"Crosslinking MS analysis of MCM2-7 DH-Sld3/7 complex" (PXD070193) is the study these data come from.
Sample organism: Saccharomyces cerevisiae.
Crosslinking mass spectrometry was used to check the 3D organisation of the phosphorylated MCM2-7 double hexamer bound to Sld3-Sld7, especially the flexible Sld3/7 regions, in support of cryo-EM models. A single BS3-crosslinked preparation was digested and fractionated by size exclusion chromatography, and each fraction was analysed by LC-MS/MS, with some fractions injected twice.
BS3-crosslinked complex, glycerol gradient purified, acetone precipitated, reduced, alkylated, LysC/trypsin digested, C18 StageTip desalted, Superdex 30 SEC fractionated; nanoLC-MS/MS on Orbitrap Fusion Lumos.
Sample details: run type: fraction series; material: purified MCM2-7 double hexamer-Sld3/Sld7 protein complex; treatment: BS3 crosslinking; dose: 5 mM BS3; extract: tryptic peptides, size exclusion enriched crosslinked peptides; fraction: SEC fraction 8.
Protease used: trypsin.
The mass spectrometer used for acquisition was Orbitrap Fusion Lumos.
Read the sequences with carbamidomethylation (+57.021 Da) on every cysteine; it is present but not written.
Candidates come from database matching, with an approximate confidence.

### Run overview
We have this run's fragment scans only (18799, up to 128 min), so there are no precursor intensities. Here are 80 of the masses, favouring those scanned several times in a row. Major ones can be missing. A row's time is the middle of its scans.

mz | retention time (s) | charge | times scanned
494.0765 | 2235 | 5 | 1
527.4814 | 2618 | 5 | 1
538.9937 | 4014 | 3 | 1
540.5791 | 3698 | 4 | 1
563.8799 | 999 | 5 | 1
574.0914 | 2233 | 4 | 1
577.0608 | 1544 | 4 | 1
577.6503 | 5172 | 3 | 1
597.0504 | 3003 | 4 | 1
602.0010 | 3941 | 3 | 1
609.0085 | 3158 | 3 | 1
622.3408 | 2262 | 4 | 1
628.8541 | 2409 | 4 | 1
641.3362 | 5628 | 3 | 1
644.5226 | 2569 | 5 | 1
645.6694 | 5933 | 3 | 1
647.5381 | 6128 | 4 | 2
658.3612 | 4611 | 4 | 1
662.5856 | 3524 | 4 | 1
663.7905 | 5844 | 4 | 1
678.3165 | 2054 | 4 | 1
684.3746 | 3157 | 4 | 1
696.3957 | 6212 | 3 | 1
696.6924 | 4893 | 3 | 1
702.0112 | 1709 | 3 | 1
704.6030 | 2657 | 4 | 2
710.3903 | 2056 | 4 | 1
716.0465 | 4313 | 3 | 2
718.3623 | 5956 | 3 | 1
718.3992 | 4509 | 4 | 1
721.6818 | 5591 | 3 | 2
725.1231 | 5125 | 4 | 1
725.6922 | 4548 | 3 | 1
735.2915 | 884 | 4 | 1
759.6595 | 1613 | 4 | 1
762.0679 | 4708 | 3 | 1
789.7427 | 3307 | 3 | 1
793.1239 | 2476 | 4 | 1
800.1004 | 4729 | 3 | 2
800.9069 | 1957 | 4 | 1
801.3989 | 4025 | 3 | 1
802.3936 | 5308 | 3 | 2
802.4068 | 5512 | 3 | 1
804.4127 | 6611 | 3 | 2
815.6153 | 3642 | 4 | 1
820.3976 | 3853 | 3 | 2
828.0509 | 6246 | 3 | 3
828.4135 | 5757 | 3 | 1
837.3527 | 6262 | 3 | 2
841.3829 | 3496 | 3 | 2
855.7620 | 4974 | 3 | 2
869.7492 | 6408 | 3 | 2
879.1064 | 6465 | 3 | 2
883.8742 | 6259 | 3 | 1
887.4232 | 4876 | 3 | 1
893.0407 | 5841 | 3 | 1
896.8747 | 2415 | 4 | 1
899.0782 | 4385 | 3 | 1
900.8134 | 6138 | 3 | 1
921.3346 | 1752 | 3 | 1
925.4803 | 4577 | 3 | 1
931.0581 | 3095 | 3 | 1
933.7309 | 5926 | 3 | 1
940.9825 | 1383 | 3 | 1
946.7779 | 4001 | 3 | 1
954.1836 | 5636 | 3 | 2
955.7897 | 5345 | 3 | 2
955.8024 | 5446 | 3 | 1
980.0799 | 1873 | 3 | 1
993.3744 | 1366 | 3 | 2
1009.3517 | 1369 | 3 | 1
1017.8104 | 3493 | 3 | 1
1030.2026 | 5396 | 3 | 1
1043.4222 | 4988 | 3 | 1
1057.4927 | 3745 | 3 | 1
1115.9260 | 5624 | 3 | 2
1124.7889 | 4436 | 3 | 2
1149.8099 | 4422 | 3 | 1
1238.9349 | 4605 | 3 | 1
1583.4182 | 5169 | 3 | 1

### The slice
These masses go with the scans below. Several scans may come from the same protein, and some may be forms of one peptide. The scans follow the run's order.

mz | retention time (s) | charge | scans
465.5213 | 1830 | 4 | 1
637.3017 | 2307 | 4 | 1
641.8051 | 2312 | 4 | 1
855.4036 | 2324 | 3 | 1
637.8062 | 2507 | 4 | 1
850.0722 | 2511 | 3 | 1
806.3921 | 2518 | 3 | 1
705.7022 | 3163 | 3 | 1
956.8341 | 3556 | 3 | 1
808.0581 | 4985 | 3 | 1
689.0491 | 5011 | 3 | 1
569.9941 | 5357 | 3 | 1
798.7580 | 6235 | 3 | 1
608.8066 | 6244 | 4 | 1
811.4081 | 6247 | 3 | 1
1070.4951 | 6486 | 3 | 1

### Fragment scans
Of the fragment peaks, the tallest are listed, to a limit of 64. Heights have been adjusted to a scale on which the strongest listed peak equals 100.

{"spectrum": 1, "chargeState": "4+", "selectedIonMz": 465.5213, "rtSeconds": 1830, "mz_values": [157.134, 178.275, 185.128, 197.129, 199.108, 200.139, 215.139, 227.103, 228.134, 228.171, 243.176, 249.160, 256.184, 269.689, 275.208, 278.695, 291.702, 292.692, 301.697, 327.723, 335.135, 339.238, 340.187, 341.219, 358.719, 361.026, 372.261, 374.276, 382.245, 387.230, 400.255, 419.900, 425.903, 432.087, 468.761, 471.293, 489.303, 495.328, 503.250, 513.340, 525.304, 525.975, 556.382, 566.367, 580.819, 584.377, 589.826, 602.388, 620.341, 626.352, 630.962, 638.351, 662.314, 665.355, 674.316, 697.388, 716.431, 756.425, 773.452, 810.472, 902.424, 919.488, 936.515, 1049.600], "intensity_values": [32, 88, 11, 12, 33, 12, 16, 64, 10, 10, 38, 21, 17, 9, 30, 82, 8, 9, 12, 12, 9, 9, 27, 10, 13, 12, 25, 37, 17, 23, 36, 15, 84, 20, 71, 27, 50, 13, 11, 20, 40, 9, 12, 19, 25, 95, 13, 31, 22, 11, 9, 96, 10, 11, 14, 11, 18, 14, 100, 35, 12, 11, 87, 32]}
Ion assignments: 275.208 -> y2 +KK, 374.276 -> y3 +V, 489.303 -> y4 +D, 602.388 -> y5 +L, 301.697 -> y5²⁺, 716.431 -> y6 +N, 358.719 -> y6²⁺, 773.452 -> y7 +G, 387.230 -> y7²⁺, 936.515 -> y8 +Y, 468.761 -> y8²⁺, 1049.600 -> y9 +I, 525.304 -> y9²⁺, 589.826 -> y10²⁺ +E, 638.351 -> y11²⁺ +P, 425.903 -> y11³⁺, 185.128 -> b2 +LA, 400.255 -> b4 +KS, 513.340 -> b5 +I, 584.377 -> b6 +A, 292.692 -> b6²⁺, 341.219 -> b7²⁺ +P, 810.472 -> b8 +E, 471.293 -> y4-H2O, 756.425 -> y7-NH3, 919.488 -> y8-NH3, 580.819 -> y10-H2O²⁺, 665.355 -> y12-NH3²⁺, 382.245 -> b4-H2O, 495.328 -> b5-H2O, 566.367 -> b6-H2O, 620.341 -> b12-H2O²⁺, 157.134 -> a2, 372.261 -> a4, 556.382 -> a6, 199.108 -> internal PE-CO, 200.139 -> internal AK, 227.103 -> internal PE, 228.134 -> internal NL, 228.171 -> internal VK, 335.135 -> internal YGN, 340.187 -> internal PEI, 503.250 -> internal PEIY, 674.316 -> internal PEIYGN
Proposed peptides:
1. LAKSIAPEIYGNLDVKK (confidence 0.99)
From: DNA replication licensing factor MCM7 (MCM7, P38132)

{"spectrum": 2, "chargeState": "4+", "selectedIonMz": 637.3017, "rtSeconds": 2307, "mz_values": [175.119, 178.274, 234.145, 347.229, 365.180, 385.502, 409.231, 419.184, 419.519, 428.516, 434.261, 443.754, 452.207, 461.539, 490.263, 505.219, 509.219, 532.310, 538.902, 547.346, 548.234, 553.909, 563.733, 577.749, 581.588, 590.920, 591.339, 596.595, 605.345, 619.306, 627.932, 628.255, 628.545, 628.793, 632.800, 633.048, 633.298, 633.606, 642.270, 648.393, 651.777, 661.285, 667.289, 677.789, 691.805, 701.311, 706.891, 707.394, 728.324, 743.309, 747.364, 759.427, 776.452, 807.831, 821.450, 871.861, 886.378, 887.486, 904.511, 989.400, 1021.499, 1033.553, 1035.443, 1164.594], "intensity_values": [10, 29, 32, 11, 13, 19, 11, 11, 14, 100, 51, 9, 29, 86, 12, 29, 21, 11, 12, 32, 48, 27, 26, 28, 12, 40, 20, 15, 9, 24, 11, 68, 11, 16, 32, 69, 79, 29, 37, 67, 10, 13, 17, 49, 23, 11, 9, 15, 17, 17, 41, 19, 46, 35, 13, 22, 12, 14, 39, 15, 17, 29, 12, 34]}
Ion assignments: 234.145 -> y2 +SK, 347.229 -> y3 +I, 434.261 -> y4 +S, 547.346 -> y5 +I, 648.393 -> y6 +T, 776.452 -> y7 +Q, 904.511 -> y8 +Q, 1033.553 -> y9 +E, 1164.594 -> y10 +M, 509.219 -> b9²⁺, 577.749 -> b10²⁺ +H, 385.502 -> b10³⁺, 642.270 -> b11²⁺ +E, 428.516 -> b11³⁺, 691.805 -> b12²⁺ +V, 461.539 -> b12³⁺, 505.219 -> b13³⁺ +M, 548.234 -> b14³⁺ +E, 590.920 -> b15³⁺ +Q, 633.606 -> b16³⁺ +Q, 667.289 -> b17³⁺ +T, 759.427 -> y7-NH3, 887.486 -> y8-NH3, 443.754 -> y8-H2O²⁺, 632.800 -> precursor-H2O⁴⁺, 633.048 -> precursor-NH3⁴⁺, 633.298 -> precursor-NH3⁴⁺ M+1
Proposed peptides:
1. M(+15.99)DESDRT(-18.01)AIHEVMEQQTISISK (confidence 0.25)
2. M(+15.99)D(-18.01)ESDRTAIHEVMEQQTISISK (confidence 0.20)
3. M(+15.99)DESD(-18.01)RTAIHEVMEQQTISISK (confidence 0.20)
4. M(+15.99)DES(-18.01)DRTAIHEVMEQQTISISK (confidence 0.10)
The fragments leave the site open.
From: DNA replication licensing factor MCM7 (MCM7, P38132), if the peptide is right

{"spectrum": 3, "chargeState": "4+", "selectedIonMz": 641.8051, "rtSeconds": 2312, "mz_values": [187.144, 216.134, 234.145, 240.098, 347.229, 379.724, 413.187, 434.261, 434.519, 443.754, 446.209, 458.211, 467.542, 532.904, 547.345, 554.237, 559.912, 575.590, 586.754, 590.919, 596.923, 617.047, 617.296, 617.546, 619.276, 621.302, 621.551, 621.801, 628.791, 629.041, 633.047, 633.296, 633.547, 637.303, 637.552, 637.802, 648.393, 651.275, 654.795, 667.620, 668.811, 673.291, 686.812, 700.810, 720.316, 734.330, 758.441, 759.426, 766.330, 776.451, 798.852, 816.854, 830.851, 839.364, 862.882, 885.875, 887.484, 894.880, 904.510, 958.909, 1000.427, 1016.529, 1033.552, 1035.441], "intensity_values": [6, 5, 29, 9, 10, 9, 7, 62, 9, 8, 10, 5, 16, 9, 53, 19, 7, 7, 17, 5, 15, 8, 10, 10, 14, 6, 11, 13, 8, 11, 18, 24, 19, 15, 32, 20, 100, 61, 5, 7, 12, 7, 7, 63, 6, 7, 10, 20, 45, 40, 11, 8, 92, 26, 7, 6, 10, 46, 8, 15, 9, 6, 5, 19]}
Ion assignments: 234.145 -> y2 +SK, 347.229 -> y3 +I, 434.261 -> y4 +S, 547.345 -> y5 +I, 648.393 -> y6 +T, 776.451 -> y7 +Q, 904.510 -> y8 +Q, 1033.552 -> y9 +E, 1035.441 -> b9, 586.754 -> b10²⁺ +H, 651.275 -> b11²⁺ +E, 434.519 -> b11³⁺, 700.810 -> b12²⁺ +V, 467.542 -> b12³⁺, 766.330 -> b13²⁺ +M, 830.851 -> b14²⁺ +E, 554.237 -> b14³⁺, 894.880 -> b15²⁺ +Q, 596.923 -> b15³⁺, 958.909 -> b16²⁺ +Q, 673.291 -> b17³⁺ +T, 216.134 -> y2-H2O, 758.441 -> y7-H2O, 759.426 -> y7-NH3, 379.724 -> y7-H2O²⁺, 887.484 -> y8-NH3, 443.754 -> y8-H2O²⁺, 1016.529 -> y9-NH3, 885.875 -> b15-H2O²⁺, 1000.427 -> b17-H2O²⁺, 637.303 -> precursor-H2O⁴⁺, 637.552 -> precursor-NH3⁴⁺, 637.802 -> precursor-NH3⁴⁺ M+1
Proposed peptides:
1. M(+15.99)DESDRTAIHEVMEQQTISISK (confidence 0.99)
From: DNA replication licensing factor MCM7 (MCM7, P38132)

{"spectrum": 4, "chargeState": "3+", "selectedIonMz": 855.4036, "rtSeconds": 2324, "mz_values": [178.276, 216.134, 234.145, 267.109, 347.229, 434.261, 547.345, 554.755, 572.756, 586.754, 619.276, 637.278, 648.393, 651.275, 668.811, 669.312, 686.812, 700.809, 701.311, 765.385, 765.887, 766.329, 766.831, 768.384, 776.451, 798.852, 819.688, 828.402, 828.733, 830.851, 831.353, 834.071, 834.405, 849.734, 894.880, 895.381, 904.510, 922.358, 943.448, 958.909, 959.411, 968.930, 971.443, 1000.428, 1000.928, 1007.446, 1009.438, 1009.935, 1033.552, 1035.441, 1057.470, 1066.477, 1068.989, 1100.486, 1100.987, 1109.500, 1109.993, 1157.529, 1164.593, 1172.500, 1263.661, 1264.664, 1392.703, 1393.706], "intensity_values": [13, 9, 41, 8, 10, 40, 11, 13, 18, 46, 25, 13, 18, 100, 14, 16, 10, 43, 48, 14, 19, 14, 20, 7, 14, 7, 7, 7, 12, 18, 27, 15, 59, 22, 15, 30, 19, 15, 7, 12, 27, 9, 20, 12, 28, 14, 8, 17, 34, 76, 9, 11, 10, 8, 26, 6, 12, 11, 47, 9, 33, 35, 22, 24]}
The same neutral mass as scan 3, in a different charge state and at about the same time. Shared peaks include that scan's y2, y3, y4, y5, y6, y7, y8 and y9.
Ion assignments: 234.145 -> y2 +SK, 347.229 -> y3 +I, 434.261 -> y4 +S, 547.345 -> y5 +I, 648.393 -> y6 +T, 776.451 -> y7 +Q, 904.510 -> y8 +Q, 1033.552 -> y9 +E, 1164.593 -> y10 +M, 1263.661 -> y11 +V, 1392.703 -> y12 +E, 765.385 -> y13²⁺ +H, 922.358 -> b8, 1035.441 -> b9 +I, 1172.500 -> b10 +H, 586.754 -> b10²⁺, 651.275 -> b11²⁺ +E, 700.809 -> b12²⁺ +V, 766.329 -> b13²⁺ +M, 830.851 -> b14²⁺ +E, 894.880 -> b15²⁺ +Q, 958.909 -> b16²⁺ +Q, 1009.438 -> b17²⁺ +T, 1109.500 -> b19²⁺ +IS, 216.134 -> y2-H2O, 971.443 -> b9-CH4SO, 1000.428 -> b17-H2O²⁺, 1000.928 -> b17-NH3²⁺, 1057.470 -> b18-NH3²⁺, 1100.486 -> b19-H2O²⁺, 1100.987 -> b19-NH3²⁺, 1157.529 -> b20-NH3²⁺, 1007.446 -> a9, 834.071 -> precursor-CH4SO³⁺, 849.734 -> precursor-NH3³⁺, 267.109 -> internal HE, 701.311 -> b12²⁺ M+1, 765.887 -> y13²⁺ M+1, 766.831 -> b13²⁺ M+1, 831.353 -> b14²⁺ M+1, 895.381 -> b15²⁺ M+1, 959.411 -> b16²⁺ M+1, 1009.935 -> b17²⁺ M+1, 1109.993 -> b19²⁺ M+1, 1264.664 -> y11 M+1, 1393.706 -> y12 M+1
Proposed peptides:
1. M(+15.99)DESDRTAIHEVMEQQTISISK (confidence 0.99)
From: DNA replication licensing factor MCM7 (MCM7, P38132)

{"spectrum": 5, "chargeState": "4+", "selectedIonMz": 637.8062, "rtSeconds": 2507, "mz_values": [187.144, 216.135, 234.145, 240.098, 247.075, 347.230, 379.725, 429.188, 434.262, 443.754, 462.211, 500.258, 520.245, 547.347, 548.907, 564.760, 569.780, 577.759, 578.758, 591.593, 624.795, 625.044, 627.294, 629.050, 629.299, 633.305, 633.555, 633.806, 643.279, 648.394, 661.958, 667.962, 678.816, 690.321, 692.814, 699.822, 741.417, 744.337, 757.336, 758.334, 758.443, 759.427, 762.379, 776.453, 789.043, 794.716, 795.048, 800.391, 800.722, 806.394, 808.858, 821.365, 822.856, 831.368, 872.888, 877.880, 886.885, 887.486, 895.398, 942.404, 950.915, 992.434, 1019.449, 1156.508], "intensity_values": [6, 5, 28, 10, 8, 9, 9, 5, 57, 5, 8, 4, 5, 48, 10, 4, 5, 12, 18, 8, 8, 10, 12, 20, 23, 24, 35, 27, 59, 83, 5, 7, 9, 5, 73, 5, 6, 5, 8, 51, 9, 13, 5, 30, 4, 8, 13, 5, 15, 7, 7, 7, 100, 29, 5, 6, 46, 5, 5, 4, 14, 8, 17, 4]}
Relative to scan 4, the neutral mass is about 15.99 Da lighter. Shared peaks include that scan's y2, y3, y4, y5, y6 and y7. Moved by the same mass, divided by the ion's charge: scan 4's b9 to 1019.449, b10 to 1156.508, b10²⁺ to 578.758, b11²⁺ to 643.279, b12²⁺ to 692.814.
Ion assignments: 234.145 -> y2 +SK, 347.230 -> y3 +I, 434.262 -> y4 +S, 547.347 -> y5 +I, 648.394 -> y6 +T, 776.453 -> y7 +Q, 806.394 -> y21³⁺, 247.075 -> b2 +MD, 1019.449 -> b9, 1156.508 -> b10 +H, 578.758 -> b10²⁺, 643.279 -> b11²⁺ +E, 429.188 -> b11³⁺, 692.814 -> b12²⁺ +V, 462.211 -> b12³⁺, 758.334 -> b13²⁺ +M, 822.856 -> b14²⁺ +E, 548.907 -> b14³⁺, 886.885 -> b15²⁺ +Q, 591.593 -> b15³⁺, 950.915 -> b16²⁺ +Q, 667.962 -> b17³⁺ +T, 216.135 -> y2-H2O, 758.443 -> y7-H2O, 759.427 -> y7-NH3, 379.725 -> y7-H2O²⁺, 887.486 -> y8-NH3, 443.754 -> y8-H2O²⁺, 877.880 -> b15-H2O²⁺, 942.404 -> b16-NH3²⁺, 992.434 -> b17-H2O²⁺, 633.305 -> precursor-H2O⁴⁺, 633.555 -> precursor-NH3⁴⁺, 633.806 -> precursor-NH3⁴⁺ M+1
Proposed peptides:
1. MDESDRTAIHEVMEQQTISISK (confidence 0.99)
From: DNA replication licensing factor MCM7 (MCM7, P38132)

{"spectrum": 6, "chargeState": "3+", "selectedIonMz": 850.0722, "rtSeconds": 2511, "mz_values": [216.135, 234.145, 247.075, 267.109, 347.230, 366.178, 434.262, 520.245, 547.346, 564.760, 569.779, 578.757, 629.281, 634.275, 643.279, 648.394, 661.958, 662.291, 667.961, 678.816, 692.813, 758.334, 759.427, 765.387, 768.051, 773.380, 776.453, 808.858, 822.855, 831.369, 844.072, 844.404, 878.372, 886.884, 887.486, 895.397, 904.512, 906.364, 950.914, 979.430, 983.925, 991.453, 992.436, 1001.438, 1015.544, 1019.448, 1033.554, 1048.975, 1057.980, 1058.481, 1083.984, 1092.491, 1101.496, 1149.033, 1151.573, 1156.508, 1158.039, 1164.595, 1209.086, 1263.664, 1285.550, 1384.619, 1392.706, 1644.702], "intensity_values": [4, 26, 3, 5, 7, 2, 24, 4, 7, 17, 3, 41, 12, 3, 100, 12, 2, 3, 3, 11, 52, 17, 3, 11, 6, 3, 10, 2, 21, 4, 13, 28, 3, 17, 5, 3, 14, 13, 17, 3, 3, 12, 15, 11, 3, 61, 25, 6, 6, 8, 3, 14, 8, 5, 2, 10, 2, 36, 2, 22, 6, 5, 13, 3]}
The same neutral mass as scan 5, in a different charge state and at about the same time. The peaks in common include scan 5's b15²⁺, b16²⁺, y2, y3, y4, y5, y6 and y7.
Ion assignments: 234.145 -> y2 +SK, 347.230 -> y3 +I, 434.262 -> y4 +S, 547.346 -> y5 +I, 648.394 -> y6 +T, 776.453 -> y7 +Q, 904.512 -> y8 +Q, 1033.554 -> y9 +E, 1164.595 -> y10 +M, 1263.664 -> y11 +V, 1392.706 -> y12 +E, 765.387 -> y13²⁺ +H, 1151.573 -> y20²⁺, 768.051 -> y20³⁺, 1209.086 -> y21²⁺ +D, 247.075 -> b2 +MD, 906.364 -> b8, 1019.448 -> b9 +I, 1156.508 -> b10 +H, 578.757 -> b10²⁺, 1285.550 -> b11 +E, 643.279 -> b11²⁺, 1384.619 -> b12 +V, 692.813 -> b12²⁺, 758.334 -> b13²⁺ +M, 1644.702 -> b14 +E, 822.855 -> b14²⁺, 886.884 -> b15²⁺ +Q, 950.914 -> b16²⁺ +Q, 1001.438 -> b17²⁺ +T, 1057.980 -> b18²⁺ +I, 1101.496 -> b19²⁺ +S, 1158.039 -> b20²⁺ +I, 216.135 -> y2-H2O, 759.427 -> y7-NH3, 887.486 -> y8-NH3, 1015.544 -> y9-H2O, 634.275 -> b11-H2O²⁺, 878.372 -> b15-NH3²⁺, 992.436 -> b17-H2O²⁺, 1048.975 -> b18-H2O²⁺, 1092.491 -> b19-H2O²⁺, 1149.033 -> b20-H2O²⁺, 991.453 -> a9, 844.072 -> precursor-H2O³⁺, 844.404 -> precursor-NH3³⁺, 267.109 -> internal HE, 366.178 -> internal HEV, 1058.481 -> b18²⁺ M+1
Proposed peptides:
1. MDESDRTAIHEVMEQQTISISK (confidence 0.99)
From: DNA replication licensing factor MCM7 (MCM7, P38132)

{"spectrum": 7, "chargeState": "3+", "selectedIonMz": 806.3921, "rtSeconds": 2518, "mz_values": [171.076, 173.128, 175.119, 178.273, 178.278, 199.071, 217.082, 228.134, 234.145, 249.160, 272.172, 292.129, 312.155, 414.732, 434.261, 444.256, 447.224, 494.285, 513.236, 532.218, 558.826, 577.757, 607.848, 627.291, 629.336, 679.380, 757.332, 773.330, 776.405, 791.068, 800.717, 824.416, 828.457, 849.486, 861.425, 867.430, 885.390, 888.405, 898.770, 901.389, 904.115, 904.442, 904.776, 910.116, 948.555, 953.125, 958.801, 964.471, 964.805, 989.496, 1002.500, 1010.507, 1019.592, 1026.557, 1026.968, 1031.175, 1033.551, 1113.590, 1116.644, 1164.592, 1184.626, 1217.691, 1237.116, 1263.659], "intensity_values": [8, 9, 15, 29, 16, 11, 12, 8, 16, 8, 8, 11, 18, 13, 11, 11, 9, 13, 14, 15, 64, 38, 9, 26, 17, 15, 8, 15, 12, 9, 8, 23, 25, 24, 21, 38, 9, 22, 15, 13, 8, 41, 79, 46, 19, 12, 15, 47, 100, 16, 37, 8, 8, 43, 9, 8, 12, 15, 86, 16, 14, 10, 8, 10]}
Compared with scan 6, this peptide measures about 131.04 Da lighter. Recurring here: scan 6's y2, y4, y9, y10 and y11. Shifted by that mass, divided by the ion's charge: that scan's b9 to 888.405 (b8 here), b10²⁺ to 513.236 (b9²⁺ here), b11²⁺ to 577.757 (b10²⁺ here), b12²⁺ to 627.291 (b11²⁺ here), b14²⁺ to 757.332 (b13²⁺ here).
Ion assignments: 234.145 -> y2 +SK, 434.261 -> y4 +SI, 1033.551 -> y9, 1164.592 -> y10 +M, 1263.659 -> y11 +V, 888.405 -> b8, 513.236 -> b9²⁺ +H, 577.757 -> b10²⁺ +E, 627.291 -> b11²⁺ +V, 757.332 -> b13²⁺ +ME, 885.390 -> b15²⁺ +QQ, 1026.968 -> b18-H2O²⁺, 217.082 -> a2, 800.717 -> precursor-NH3³⁺
Proposed peptides:
1. DESDRTAIHEVMEQQTISISK (confidence 0.90)
From: DNA replication licensing factor MCM7 (MCM7, P38132)

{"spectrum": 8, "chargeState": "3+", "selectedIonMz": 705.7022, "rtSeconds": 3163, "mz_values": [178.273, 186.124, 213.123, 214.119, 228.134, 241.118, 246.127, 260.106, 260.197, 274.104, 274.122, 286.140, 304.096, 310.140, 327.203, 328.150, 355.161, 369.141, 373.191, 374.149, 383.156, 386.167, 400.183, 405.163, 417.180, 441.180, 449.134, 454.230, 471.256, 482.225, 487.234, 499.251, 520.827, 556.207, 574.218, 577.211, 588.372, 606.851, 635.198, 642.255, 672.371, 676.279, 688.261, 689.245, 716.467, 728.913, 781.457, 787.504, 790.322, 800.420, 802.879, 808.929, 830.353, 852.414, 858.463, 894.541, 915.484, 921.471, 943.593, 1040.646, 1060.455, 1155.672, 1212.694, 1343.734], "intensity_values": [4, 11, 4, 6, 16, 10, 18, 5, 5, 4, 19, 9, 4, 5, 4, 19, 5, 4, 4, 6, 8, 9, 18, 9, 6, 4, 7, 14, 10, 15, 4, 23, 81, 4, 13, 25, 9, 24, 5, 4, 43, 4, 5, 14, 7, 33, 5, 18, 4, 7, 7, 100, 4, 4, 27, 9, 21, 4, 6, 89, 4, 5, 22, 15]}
Ion assignments: 260.197 -> y2 +LK, 588.372 -> y5 +SQL, 716.467 -> y6 +K, 787.504 -> y7 +A, 943.593 -> y9 +GV, 1040.646 -> y10 +P, 520.827 -> y10²⁺, 1155.672 -> y11 +D, 1212.694 -> y12 +G, 606.851 -> y12²⁺, 1343.734 -> y13 +M, 672.371 -> y13²⁺, 728.913 -> y14²⁺ +L, 808.929 -> y15²⁺ +C, 858.463 -> y16²⁺ +V, 915.484 -> y17²⁺ +N, 286.140 -> b3 +GDI, 400.183 -> b4 +N, 499.251 -> b5 +V, 800.420 -> y15-NH3²⁺, 383.156 -> b4-NH3, 482.225 -> b5-NH3, 642.255 -> b6-NH3, 471.256 -> a5, 186.124 -> internal NV-CO, 214.119 -> internal NV, 228.134 -> internal IN, 246.127 -> internal CL-CO, 260.106 -> internal VC, 274.122 -> internal CL, 304.096 -> internal MGD, 327.203 -> internal INV, 373.191 -> internal VCL, 374.149 -> internal NVC, 405.163 -> internal CLM, 417.180 -> internal LMGD, 487.234 -> internal INVC
Proposed peptides:
1. GDINVCLMGDPGVAKSQLLK (confidence 0.99)
From: DNA replication licensing factor MCM7 (MCM7, P38132)

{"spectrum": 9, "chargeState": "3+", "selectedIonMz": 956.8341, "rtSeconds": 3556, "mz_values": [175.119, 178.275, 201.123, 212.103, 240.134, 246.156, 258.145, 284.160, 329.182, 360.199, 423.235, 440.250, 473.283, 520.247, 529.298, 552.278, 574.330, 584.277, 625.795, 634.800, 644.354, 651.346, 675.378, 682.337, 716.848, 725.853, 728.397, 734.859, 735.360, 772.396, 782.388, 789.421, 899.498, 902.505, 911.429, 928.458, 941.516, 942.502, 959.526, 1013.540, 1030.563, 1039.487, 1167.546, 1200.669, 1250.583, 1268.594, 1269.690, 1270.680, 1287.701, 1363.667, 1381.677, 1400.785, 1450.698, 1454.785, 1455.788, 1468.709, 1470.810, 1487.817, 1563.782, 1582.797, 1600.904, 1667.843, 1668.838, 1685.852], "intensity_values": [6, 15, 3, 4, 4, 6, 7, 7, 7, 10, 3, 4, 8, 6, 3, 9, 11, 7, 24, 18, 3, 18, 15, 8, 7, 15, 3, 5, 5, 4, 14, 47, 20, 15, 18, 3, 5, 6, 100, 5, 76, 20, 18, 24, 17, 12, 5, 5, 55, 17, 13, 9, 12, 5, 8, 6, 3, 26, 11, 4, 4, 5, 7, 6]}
Ion assignments: 175.119 -> y1 +R, 246.156 -> y2 +A, 360.199 -> y3 +N, 473.283 -> y4 +L, 574.330 -> y5 +T, 675.378 -> y6 +T, 789.421 -> y7 +N, 902.505 -> y8 +I, 959.526 -> y9 +G, 1030.563 -> y10 +A, 1200.669 -> y11 +K(+42.01), 1287.701 -> y12 +S, 644.354 -> y12²⁺, 1400.785 -> y13 +I, 1487.817 -> y14 +S, 1600.904 -> y15 +I, 423.235 -> b4, 552.278 -> b5 +E, 651.346 -> b6 +V, 782.388 -> b7 +M, 911.429 -> b8 +E, 1039.487 -> b9 +Q, 520.247 -> b9²⁺, 1167.546 -> b10 +Q, 584.277 -> b10²⁺, 1268.594 -> b11 +T, 634.800 -> b11²⁺, 1381.677 -> b12 +I, 1468.709 -> b13 +S, 734.859 -> b13²⁺, 1668.838 -> b15 +IS, 772.396 -> y7-NH3, 941.516 -> y9-H2O, 942.502 -> y9-NH3, 1013.540 -> y10-NH3, 1269.690 -> y12-H2O, 1270.680 -> y12-NH3, 1250.583 -> b11-H2O, 625.795 -> b11-H2O²⁺, 1363.667 -> b12-H2O, 682.337 -> b12-H2O²⁺, 1450.698 -> b13-H2O, 725.853 -> b13-H2O²⁺, 1563.782 -> b14-H2O, 201.123 -> internal IS, 240.134 -> internal SK(+42.01)-H2O, 258.145 -> internal SK(+42.01), 329.182 -> internal SK(+42.01)A, 735.360 -> b13²⁺ M+1
Proposed peptides:
1. TAIHEVMEQQTISISK(+42.01)AGINTTLNAR (confidence 0.90)
From: DNA replication licensing factor MCM7 (MCM7, P38132)

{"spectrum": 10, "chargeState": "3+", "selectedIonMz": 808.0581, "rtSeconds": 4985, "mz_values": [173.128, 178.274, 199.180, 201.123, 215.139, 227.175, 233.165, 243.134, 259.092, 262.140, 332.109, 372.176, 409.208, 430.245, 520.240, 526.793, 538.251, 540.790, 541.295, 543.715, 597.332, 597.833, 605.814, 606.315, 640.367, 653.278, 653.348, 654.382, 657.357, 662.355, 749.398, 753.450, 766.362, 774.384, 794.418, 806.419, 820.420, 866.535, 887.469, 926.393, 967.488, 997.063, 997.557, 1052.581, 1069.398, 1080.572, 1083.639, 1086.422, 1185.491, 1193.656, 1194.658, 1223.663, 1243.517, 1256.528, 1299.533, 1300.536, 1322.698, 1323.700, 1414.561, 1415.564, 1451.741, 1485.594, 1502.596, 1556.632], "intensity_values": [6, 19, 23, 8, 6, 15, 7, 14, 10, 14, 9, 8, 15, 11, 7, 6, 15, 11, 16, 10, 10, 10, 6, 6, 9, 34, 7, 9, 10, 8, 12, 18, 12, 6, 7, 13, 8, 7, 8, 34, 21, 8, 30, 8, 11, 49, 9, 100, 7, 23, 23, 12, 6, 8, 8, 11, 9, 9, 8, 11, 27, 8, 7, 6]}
Ion assignments: 262.140 -> y2 +DK, 409.208 -> y3 +F, 538.251 -> y4 +E, 653.278 -> y5 +D, 766.362 -> y6 +I, 926.393 -> y7 +C, 1086.422 -> y8 +C, 543.715 -> y8²⁺, 1256.528 -> y10 +GI, 1485.594 -> y12 +DN, 1556.632 -> y13 +A, 227.175 -> b2 +IL, 541.295 -> b6, 654.382 -> b7 +L, 753.450 -> b8 +V, 866.535 -> b9 +L, 1223.663 -> b13, 520.240 -> y4-H2O, 1069.398 -> y8-NH3, 199.180 -> a2, 215.139 -> internal LE-CO, 243.134 -> internal LE
Proposed peptides:
1. ILEGGALVLADNGICCIDEFDK (confidence 0.99)
From: DNA replication licensing factor MCM7 (MCM7, P38132)

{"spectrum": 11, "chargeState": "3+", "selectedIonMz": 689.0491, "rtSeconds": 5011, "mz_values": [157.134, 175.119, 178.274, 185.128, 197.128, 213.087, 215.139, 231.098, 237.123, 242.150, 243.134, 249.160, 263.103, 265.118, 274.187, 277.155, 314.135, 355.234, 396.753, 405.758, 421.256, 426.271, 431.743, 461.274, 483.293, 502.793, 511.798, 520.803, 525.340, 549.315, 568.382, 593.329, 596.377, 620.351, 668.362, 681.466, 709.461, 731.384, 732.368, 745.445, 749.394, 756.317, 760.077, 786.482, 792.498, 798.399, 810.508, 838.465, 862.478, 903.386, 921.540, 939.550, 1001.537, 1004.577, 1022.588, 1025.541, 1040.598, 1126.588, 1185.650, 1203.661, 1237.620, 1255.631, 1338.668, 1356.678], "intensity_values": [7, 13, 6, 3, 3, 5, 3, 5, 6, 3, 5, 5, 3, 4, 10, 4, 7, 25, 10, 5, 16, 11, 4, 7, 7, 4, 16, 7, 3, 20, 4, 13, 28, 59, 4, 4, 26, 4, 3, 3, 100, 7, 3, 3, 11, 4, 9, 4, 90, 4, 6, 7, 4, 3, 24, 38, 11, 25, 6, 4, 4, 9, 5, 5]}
Ion assignments: 175.119 -> y1 +R, 274.187 -> y2 +V, 421.256 -> y3 +F, 549.315 -> y4 +Q, 620.351 -> y5 +A, 749.394 -> y6 +E, 862.478 -> y7 +L, 431.743 -> y7²⁺, 1025.541 -> y8 +Y, 1126.588 -> y9 +T, 1255.631 -> y10 +E, 1356.678 -> y11 +T, 185.128 -> b2 +AL, 355.234 -> b3 +K(+42.01), 426.271 -> b4 +A, 483.293 -> b5 +G, 242.150 -> b5²⁺, 596.377 -> b6 +L, 709.461 -> b7 +L, 810.508 -> b8 +T, 405.758 -> b8²⁺, 939.550 -> b9 +E, 1040.598 -> b10 +T, 520.803 -> b10²⁺, 1203.661 -> b11 +Y, 731.384 -> y6-H2O, 732.368 -> y6-NH3, 1237.620 -> y10-H2O, 1338.668 -> y11-H2O, 792.498 -> b8-H2O, 396.753 -> b8-H2O²⁺, 921.540 -> b9-H2O, 461.274 -> b9-H2O²⁺, 1022.588 -> b10-H2O, 511.798 -> b10-H2O²⁺, 1185.650 -> b11-H2O, 593.329 -> b11-H2O²⁺, 157.134 -> a2, 568.382 -> a6, 681.466 -> a7, 197.128 -> internal LT-H2O, 213.087 -> internal TE-H2O, 215.139 -> internal LT, 231.098 -> internal TE, 237.123 -> internal TY-CO, 243.134 -> internal LE, 249.160 -> internal YL-CO, 265.118 -> internal TY, 277.155 -> internal YL
Proposed peptides:
1. ALK(+42.01)AGLLTETYLEAQFVR (confidence 0.80)
2. (+42.01)-ALKAGLLTETYLEAQFVR (confidence 0.05)
The fragments leave the site open.
From: DNA replication licensing factor MCM7 (MCM7, P38132)

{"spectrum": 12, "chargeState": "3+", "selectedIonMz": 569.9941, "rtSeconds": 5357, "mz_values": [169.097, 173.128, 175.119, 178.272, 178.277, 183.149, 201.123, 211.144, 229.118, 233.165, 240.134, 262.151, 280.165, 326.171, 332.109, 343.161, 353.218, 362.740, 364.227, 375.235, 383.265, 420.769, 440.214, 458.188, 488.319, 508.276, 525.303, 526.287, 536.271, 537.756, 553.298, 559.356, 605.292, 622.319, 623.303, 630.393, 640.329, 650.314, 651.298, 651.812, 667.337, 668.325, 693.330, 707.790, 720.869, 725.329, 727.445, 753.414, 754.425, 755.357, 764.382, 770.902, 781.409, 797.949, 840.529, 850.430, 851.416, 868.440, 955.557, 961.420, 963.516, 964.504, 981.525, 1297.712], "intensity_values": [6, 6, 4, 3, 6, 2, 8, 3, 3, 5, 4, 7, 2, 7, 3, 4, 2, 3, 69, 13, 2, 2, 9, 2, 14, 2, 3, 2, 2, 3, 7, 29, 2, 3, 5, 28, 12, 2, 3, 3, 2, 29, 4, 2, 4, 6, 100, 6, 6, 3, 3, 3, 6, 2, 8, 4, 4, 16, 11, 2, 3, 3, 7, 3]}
Ion assignments: 175.119 -> y1 +R, 262.151 -> y2 +S, 375.235 -> y3 +L, 488.319 -> y4 +L, 559.356 -> y5 +A, 630.393 -> y6 +A, 727.445 -> y7 +P, 364.227 -> y7²⁺, 840.529 -> y8 +L, 420.769 -> y8²⁺, 955.557 -> y9 +N(+0.98), 1297.712 -> y12 +DNI, 754.425 -> y14²⁺ +PL, 797.949 -> y15²⁺ +S, 201.123 -> b2 +LS, 526.287 -> b5 +PLD, 640.329 -> b6 +N, 753.414 -> b7 +I, 868.440 -> b8 +N(+0.98), 981.525 -> b9 +L, 280.165 -> b3-H2O, 508.276 -> b5-H2O, 622.319 -> b6-H2O, 623.303 -> b6-NH3, 850.430 -> b8-H2O, 851.416 -> b8-NH3, 963.516 -> b9-H2O, 964.504 -> b9-NH3, 173.128 -> a2, 169.097 -> internal PA, 183.149 -> internal PL-CO, 211.144 -> internal PL, 229.118 -> internal LD, 240.134 -> internal PAA, 326.171 -> internal PLD, 343.161 -> internal LDN, 353.218 -> internal LPAA, 440.214 -> internal PLDN, 458.188 -> internal DNIN(+0.98), 553.298 -> internal PLDNI, 668.325 -> internal PLDNIN(+0.98)
Proposed peptides:
1. LSPLDNIN(+0.98)LPAALLSR (confidence 0.99)
From: DNA replication licensing factor MCM7 (MCM7, P38132)

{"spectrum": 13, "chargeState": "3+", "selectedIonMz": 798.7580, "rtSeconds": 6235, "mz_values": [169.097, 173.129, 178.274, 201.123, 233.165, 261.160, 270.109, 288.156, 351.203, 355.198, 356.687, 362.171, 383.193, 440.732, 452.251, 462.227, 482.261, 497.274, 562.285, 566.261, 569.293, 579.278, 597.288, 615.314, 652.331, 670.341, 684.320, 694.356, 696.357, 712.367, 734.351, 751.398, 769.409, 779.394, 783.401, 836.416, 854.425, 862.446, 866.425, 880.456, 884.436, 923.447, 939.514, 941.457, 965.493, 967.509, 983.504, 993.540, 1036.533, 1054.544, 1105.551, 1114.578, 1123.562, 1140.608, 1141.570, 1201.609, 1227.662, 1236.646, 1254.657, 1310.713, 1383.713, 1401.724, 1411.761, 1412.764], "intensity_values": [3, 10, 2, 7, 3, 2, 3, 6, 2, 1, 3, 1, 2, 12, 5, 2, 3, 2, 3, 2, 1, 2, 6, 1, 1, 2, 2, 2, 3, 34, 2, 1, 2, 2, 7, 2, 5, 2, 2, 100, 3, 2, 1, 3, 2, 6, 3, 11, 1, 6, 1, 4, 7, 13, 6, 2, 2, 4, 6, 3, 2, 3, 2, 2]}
Ion assignments: 351.203 -> y3 +GFK, 452.251 -> y4 +T, 615.314 -> y5 +Y, 712.367 -> y6 +P, 356.687 -> y6²⁺, 783.401 -> y7 +A, 880.456 -> y8 +P, 440.732 -> y8²⁺, 993.540 -> y9 +L, 497.274 -> y9²⁺, 1140.608 -> y10 +F, 1310.713 -> y12 +GI, 1411.761 -> y13 +T, 201.123 -> b2 +SL, 288.156 -> b3 +S, 670.341 -> b7, 769.409 -> b8 +V, 884.436 -> b9 +D, 983.504 -> b10 +V, 1141.570 -> b12 +TG, 1254.657 -> b13 +I, 1401.724 -> b14 +F, 694.356 -> y6-H2O, 862.446 -> y8-H2O, 652.331 -> b7-H2O, 751.398 -> b8-H2O, 866.425 -> b9-H2O, 965.493 -> b10-H2O, 1123.562 -> b12-H2O, 1236.646 -> b13-H2O, 1383.713 -> b14-H2O, 173.129 -> a2, 169.097 -> internal PA, 233.165 -> internal IF-CO, 261.160 -> internal IF, 270.109 -> internal PGD, 355.198 -> internal LSPG, 362.171 -> internal PYT, 383.193 -> internal PGDI, 482.261 -> internal PGDIV, 566.261 -> internal PYTGF, 597.288 -> internal PGDIVD, 1412.764 -> y13 M+1
Proposed peptides:
1. SLSPGDIVDVTGIFLPAPYTGFK (confidence 0.99)
From: DNA replication licensing factor MCM7 (MCM7, P38132)

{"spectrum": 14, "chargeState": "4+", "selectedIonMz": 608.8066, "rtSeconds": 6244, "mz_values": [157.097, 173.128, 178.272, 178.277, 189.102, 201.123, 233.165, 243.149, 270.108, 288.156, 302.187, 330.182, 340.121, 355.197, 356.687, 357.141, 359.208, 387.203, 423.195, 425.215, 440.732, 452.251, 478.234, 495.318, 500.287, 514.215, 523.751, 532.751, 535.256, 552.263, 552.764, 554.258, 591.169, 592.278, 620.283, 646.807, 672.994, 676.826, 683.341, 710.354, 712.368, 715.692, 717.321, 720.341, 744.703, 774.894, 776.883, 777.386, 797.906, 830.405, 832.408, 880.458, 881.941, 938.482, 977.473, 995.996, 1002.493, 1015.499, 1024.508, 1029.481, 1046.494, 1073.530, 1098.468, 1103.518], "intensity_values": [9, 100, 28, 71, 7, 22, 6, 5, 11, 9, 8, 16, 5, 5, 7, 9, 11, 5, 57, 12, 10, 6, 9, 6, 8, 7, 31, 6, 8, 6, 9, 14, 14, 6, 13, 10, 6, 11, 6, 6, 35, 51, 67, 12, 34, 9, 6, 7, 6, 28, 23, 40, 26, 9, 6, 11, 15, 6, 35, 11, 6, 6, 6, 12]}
Ion assignments: 452.251 -> y4, 712.368 -> y6 +PY, 356.687 -> y6²⁺, 880.458 -> y8 +PA, 440.732 -> y8²⁺, 832.408 -> y15²⁺, 881.941 -> y16²⁺ +V, 938.482 -> y17²⁺ +I, 995.996 -> y18²⁺ +D, 1024.508 -> y19²⁺ +G, 201.123 -> b2 +SL, 288.156 -> b3 +S, 1015.499 -> y19-H2O²⁺, 173.128 -> a2, 270.108 -> internal PGD, 355.197 -> internal LSPG, 357.141 -> internal SPGD
Proposed peptides:
1. SLSPGDIVDVTGIFLPAPYTGFK + a calcium ion in place of two protons (+37.947 Da) (site open) (confidence 0.40)
From: DNA replication licensing factor MCM7 (MCM7, P38132), if the peptide is right

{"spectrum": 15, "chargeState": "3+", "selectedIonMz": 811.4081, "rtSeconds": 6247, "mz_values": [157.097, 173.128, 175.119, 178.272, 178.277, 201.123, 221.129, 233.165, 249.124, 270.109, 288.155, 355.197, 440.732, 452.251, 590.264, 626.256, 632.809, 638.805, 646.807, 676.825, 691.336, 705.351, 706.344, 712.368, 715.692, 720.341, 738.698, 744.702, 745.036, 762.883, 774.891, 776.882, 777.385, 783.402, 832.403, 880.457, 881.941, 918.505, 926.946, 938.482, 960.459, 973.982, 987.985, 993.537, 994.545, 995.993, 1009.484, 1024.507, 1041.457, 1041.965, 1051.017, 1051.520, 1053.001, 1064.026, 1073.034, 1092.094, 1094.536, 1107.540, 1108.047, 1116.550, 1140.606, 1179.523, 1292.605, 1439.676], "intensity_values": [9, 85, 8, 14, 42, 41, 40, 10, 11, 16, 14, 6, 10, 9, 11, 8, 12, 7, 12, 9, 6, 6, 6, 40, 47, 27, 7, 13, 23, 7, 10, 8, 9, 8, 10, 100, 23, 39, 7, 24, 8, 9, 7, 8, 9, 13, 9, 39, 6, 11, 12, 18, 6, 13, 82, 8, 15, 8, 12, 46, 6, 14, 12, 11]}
Against scan 13, this peptide measures about 37.95 Da heavier. The peaks in common include that scan's b3, y4, y6, y7, y8, y8²⁺, y9 and y10. Shifted by that mass: that scan's b12 to 1179.523, b13 to 1292.605, b14 to 1439.676.
Ion assignments: 452.251 -> y4, 712.368 -> y6 +PY, 783.402 -> y7 +A, 880.457 -> y8 +P, 440.732 -> y8²⁺, 993.537 -> y9 +L, 1140.606 -> y10 +F, 832.403 -> y15²⁺, 881.941 -> y16²⁺ +V, 938.482 -> y17²⁺ +I, 995.993 -> y18²⁺ +D, 1024.507 -> y19²⁺ +G, 1073.034 -> y20²⁺ +P, 715.692 -> y20³⁺, 1116.550 -> y21²⁺ +S, 744.702 -> y21³⁺, 201.123 -> b2 +SL, 288.155 -> b3 +S, 1179.523 -> b12, 1292.605 -> b13 +I, 1439.676 -> b14 +F, 1064.026 -> y20-H2O²⁺, 1107.540 -> y21-H2O²⁺, 173.128 -> a2, 270.109 -> internal PGD, 355.197 -> internal LSPG, 745.036 -> y21³⁺ M+1, 994.545 -> y9 M+1, 1108.047 -> y21-H2O²⁺ M+1
Proposed peptides:
1. SLSPGDIVDVTGIFLPAPYTGFK and a calcium ion in place of two protons (+37.947 Da), position not fixed by the fragments (confidence 0.90)
From: DNA replication licensing factor MCM7 (MCM7, P38132)

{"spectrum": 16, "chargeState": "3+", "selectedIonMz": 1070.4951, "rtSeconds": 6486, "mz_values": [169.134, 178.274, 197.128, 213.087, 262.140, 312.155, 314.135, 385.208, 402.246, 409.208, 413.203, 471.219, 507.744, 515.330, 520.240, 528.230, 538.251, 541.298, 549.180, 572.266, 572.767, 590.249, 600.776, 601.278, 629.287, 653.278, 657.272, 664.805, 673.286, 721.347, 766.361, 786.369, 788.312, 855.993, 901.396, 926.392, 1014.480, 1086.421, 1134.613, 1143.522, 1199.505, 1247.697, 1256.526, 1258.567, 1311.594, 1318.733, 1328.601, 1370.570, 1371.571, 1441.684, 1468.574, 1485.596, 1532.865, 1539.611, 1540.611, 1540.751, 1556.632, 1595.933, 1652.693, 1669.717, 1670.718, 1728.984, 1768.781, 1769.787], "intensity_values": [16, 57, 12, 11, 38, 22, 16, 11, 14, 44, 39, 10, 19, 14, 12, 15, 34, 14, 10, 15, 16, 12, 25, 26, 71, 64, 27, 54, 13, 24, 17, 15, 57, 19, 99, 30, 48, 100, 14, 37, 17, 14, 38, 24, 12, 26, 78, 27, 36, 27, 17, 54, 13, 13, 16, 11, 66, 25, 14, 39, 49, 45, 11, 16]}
Relative to scan 10, the neutral mass is about 787.31 Da heavier. The peaks in common include scan 10's y4, y5, y6, y7, y8, y10, y12 and y13. Moved by the same mass: that scan's b2 to 1014.480 (b9 here), b6 to 1328.601 (b13 here), b7 to 1441.684 (b14 here), b8 to 1540.751 (b15 here).
Ion assignments: 262.140 -> y2 +DK, 409.208 -> y3 +F, 538.251 -> y4 +E, 653.278 -> y5 +D, 766.361 -> y6 +I, 926.392 -> y7 +C, 1086.421 -> y8 +C, 1199.505 -> y9 +I, 1256.526 -> y10 +G, 1370.570 -> y11 +N, 1485.596 -> y12 +D, 1556.632 -> y13 +A, 1669.717 -> y14 +L, 1768.781 -> y15 +V, 213.087 -> b2 +DP, 312.155 -> b3 +V, 413.203 -> b4 +T, 528.230 -> b5 +D, 657.272 -> b6 +E, 788.312 -> b7 +M, 901.396 -> b8 +I, 1014.480 -> b9 +L, 1143.522 -> b10 +E, 1328.601 -> b13 +GGA, 1441.684 -> b14 +L, 1540.751 -> b15 +V, 520.240 -> y4-H2O, 1468.574 -> y12-NH3, 1539.611 -> y13-NH3, 1652.693 -> y14-NH3, 385.208 -> a4, 169.134 -> internal PV-CO, 197.128 -> internal PV, 549.180 -> internal CCID, 673.286 -> internal PVTDEM, 1371.571 -> y11 M+1, 1540.611 -> y13-NH3 M+1, 1670.718 -> y14 M+1, 1769.787 -> y15 M+1
Proposed peptides:
1. DPVTDEMILEGGALVLADNGICCIDEFDK (confidence 0.95)
From: DNA replication licensing factor MCM7 (MCM7, P38132)

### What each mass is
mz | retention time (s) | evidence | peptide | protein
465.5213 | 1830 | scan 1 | LAKSIAPEIYGNLDVKK | MCM7
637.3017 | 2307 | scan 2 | M(+15.99)DESDRT(-18.01)AIHEVMEQQTISISK (only a guess) | MCM7, if the peptide is right
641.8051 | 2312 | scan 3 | M(+15.99)DESDRTAIHEVMEQQTISISK | MCM7
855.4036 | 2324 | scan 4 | M(+15.99)DESDRTAIHEVMEQQTISISK | MCM7
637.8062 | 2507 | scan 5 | MDESDRTAIHEVMEQQTISISK | MCM7
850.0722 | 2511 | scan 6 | MDESDRTAIHEVMEQQTISISK | MCM7
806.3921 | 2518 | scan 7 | DESDRTAIHEVMEQQTISISK | MCM7
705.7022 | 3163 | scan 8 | GDINVCLMGDPGVAKSQLLK | MCM7
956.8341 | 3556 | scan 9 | TAIHEVMEQQTISISK(+42.01)AGINTTLNAR | MCM7
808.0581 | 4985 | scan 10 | ILEGGALVLADNGICCIDEFDK | MCM7
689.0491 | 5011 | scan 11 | ALK(+42.01)AGLLTETYLEAQFVR (site uncertain) | MCM7
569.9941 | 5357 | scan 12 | LSPLDNIN(+0.98)LPAALLSR | MCM7
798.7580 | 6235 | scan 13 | SLSPGDIVDVTGIFLPAPYTGFK | MCM7
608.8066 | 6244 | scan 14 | SLSPGDIVDVTGIFLPAPYTGFK, carrying a calcium ion in place of two protons (+37.947 Da) at an undetermined site (only a guess) | MCM7, if the peptide is right
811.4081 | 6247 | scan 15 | SLSPGDIVDVTGIFLPAPYTGFK with a calcium ion in place of two protons (+37.947 Da) (unlocalised) | MCM7
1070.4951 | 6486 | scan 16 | DPVTDEMILEGGALVLADNGICCIDEFDK | MCM7

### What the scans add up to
- Scans 1, 3, 4, 5, 6, 7, 8, 9, 10, 11, 12, 13, 15 and 16: 10 peptides of DNA replication licensing factor MCM7 (MCM7, P38132). These scans cover residues 342-382, 414-430, 452-471, 500-560 and 578-593 of its 845 residues. Scans 2 and 14 may belong here too.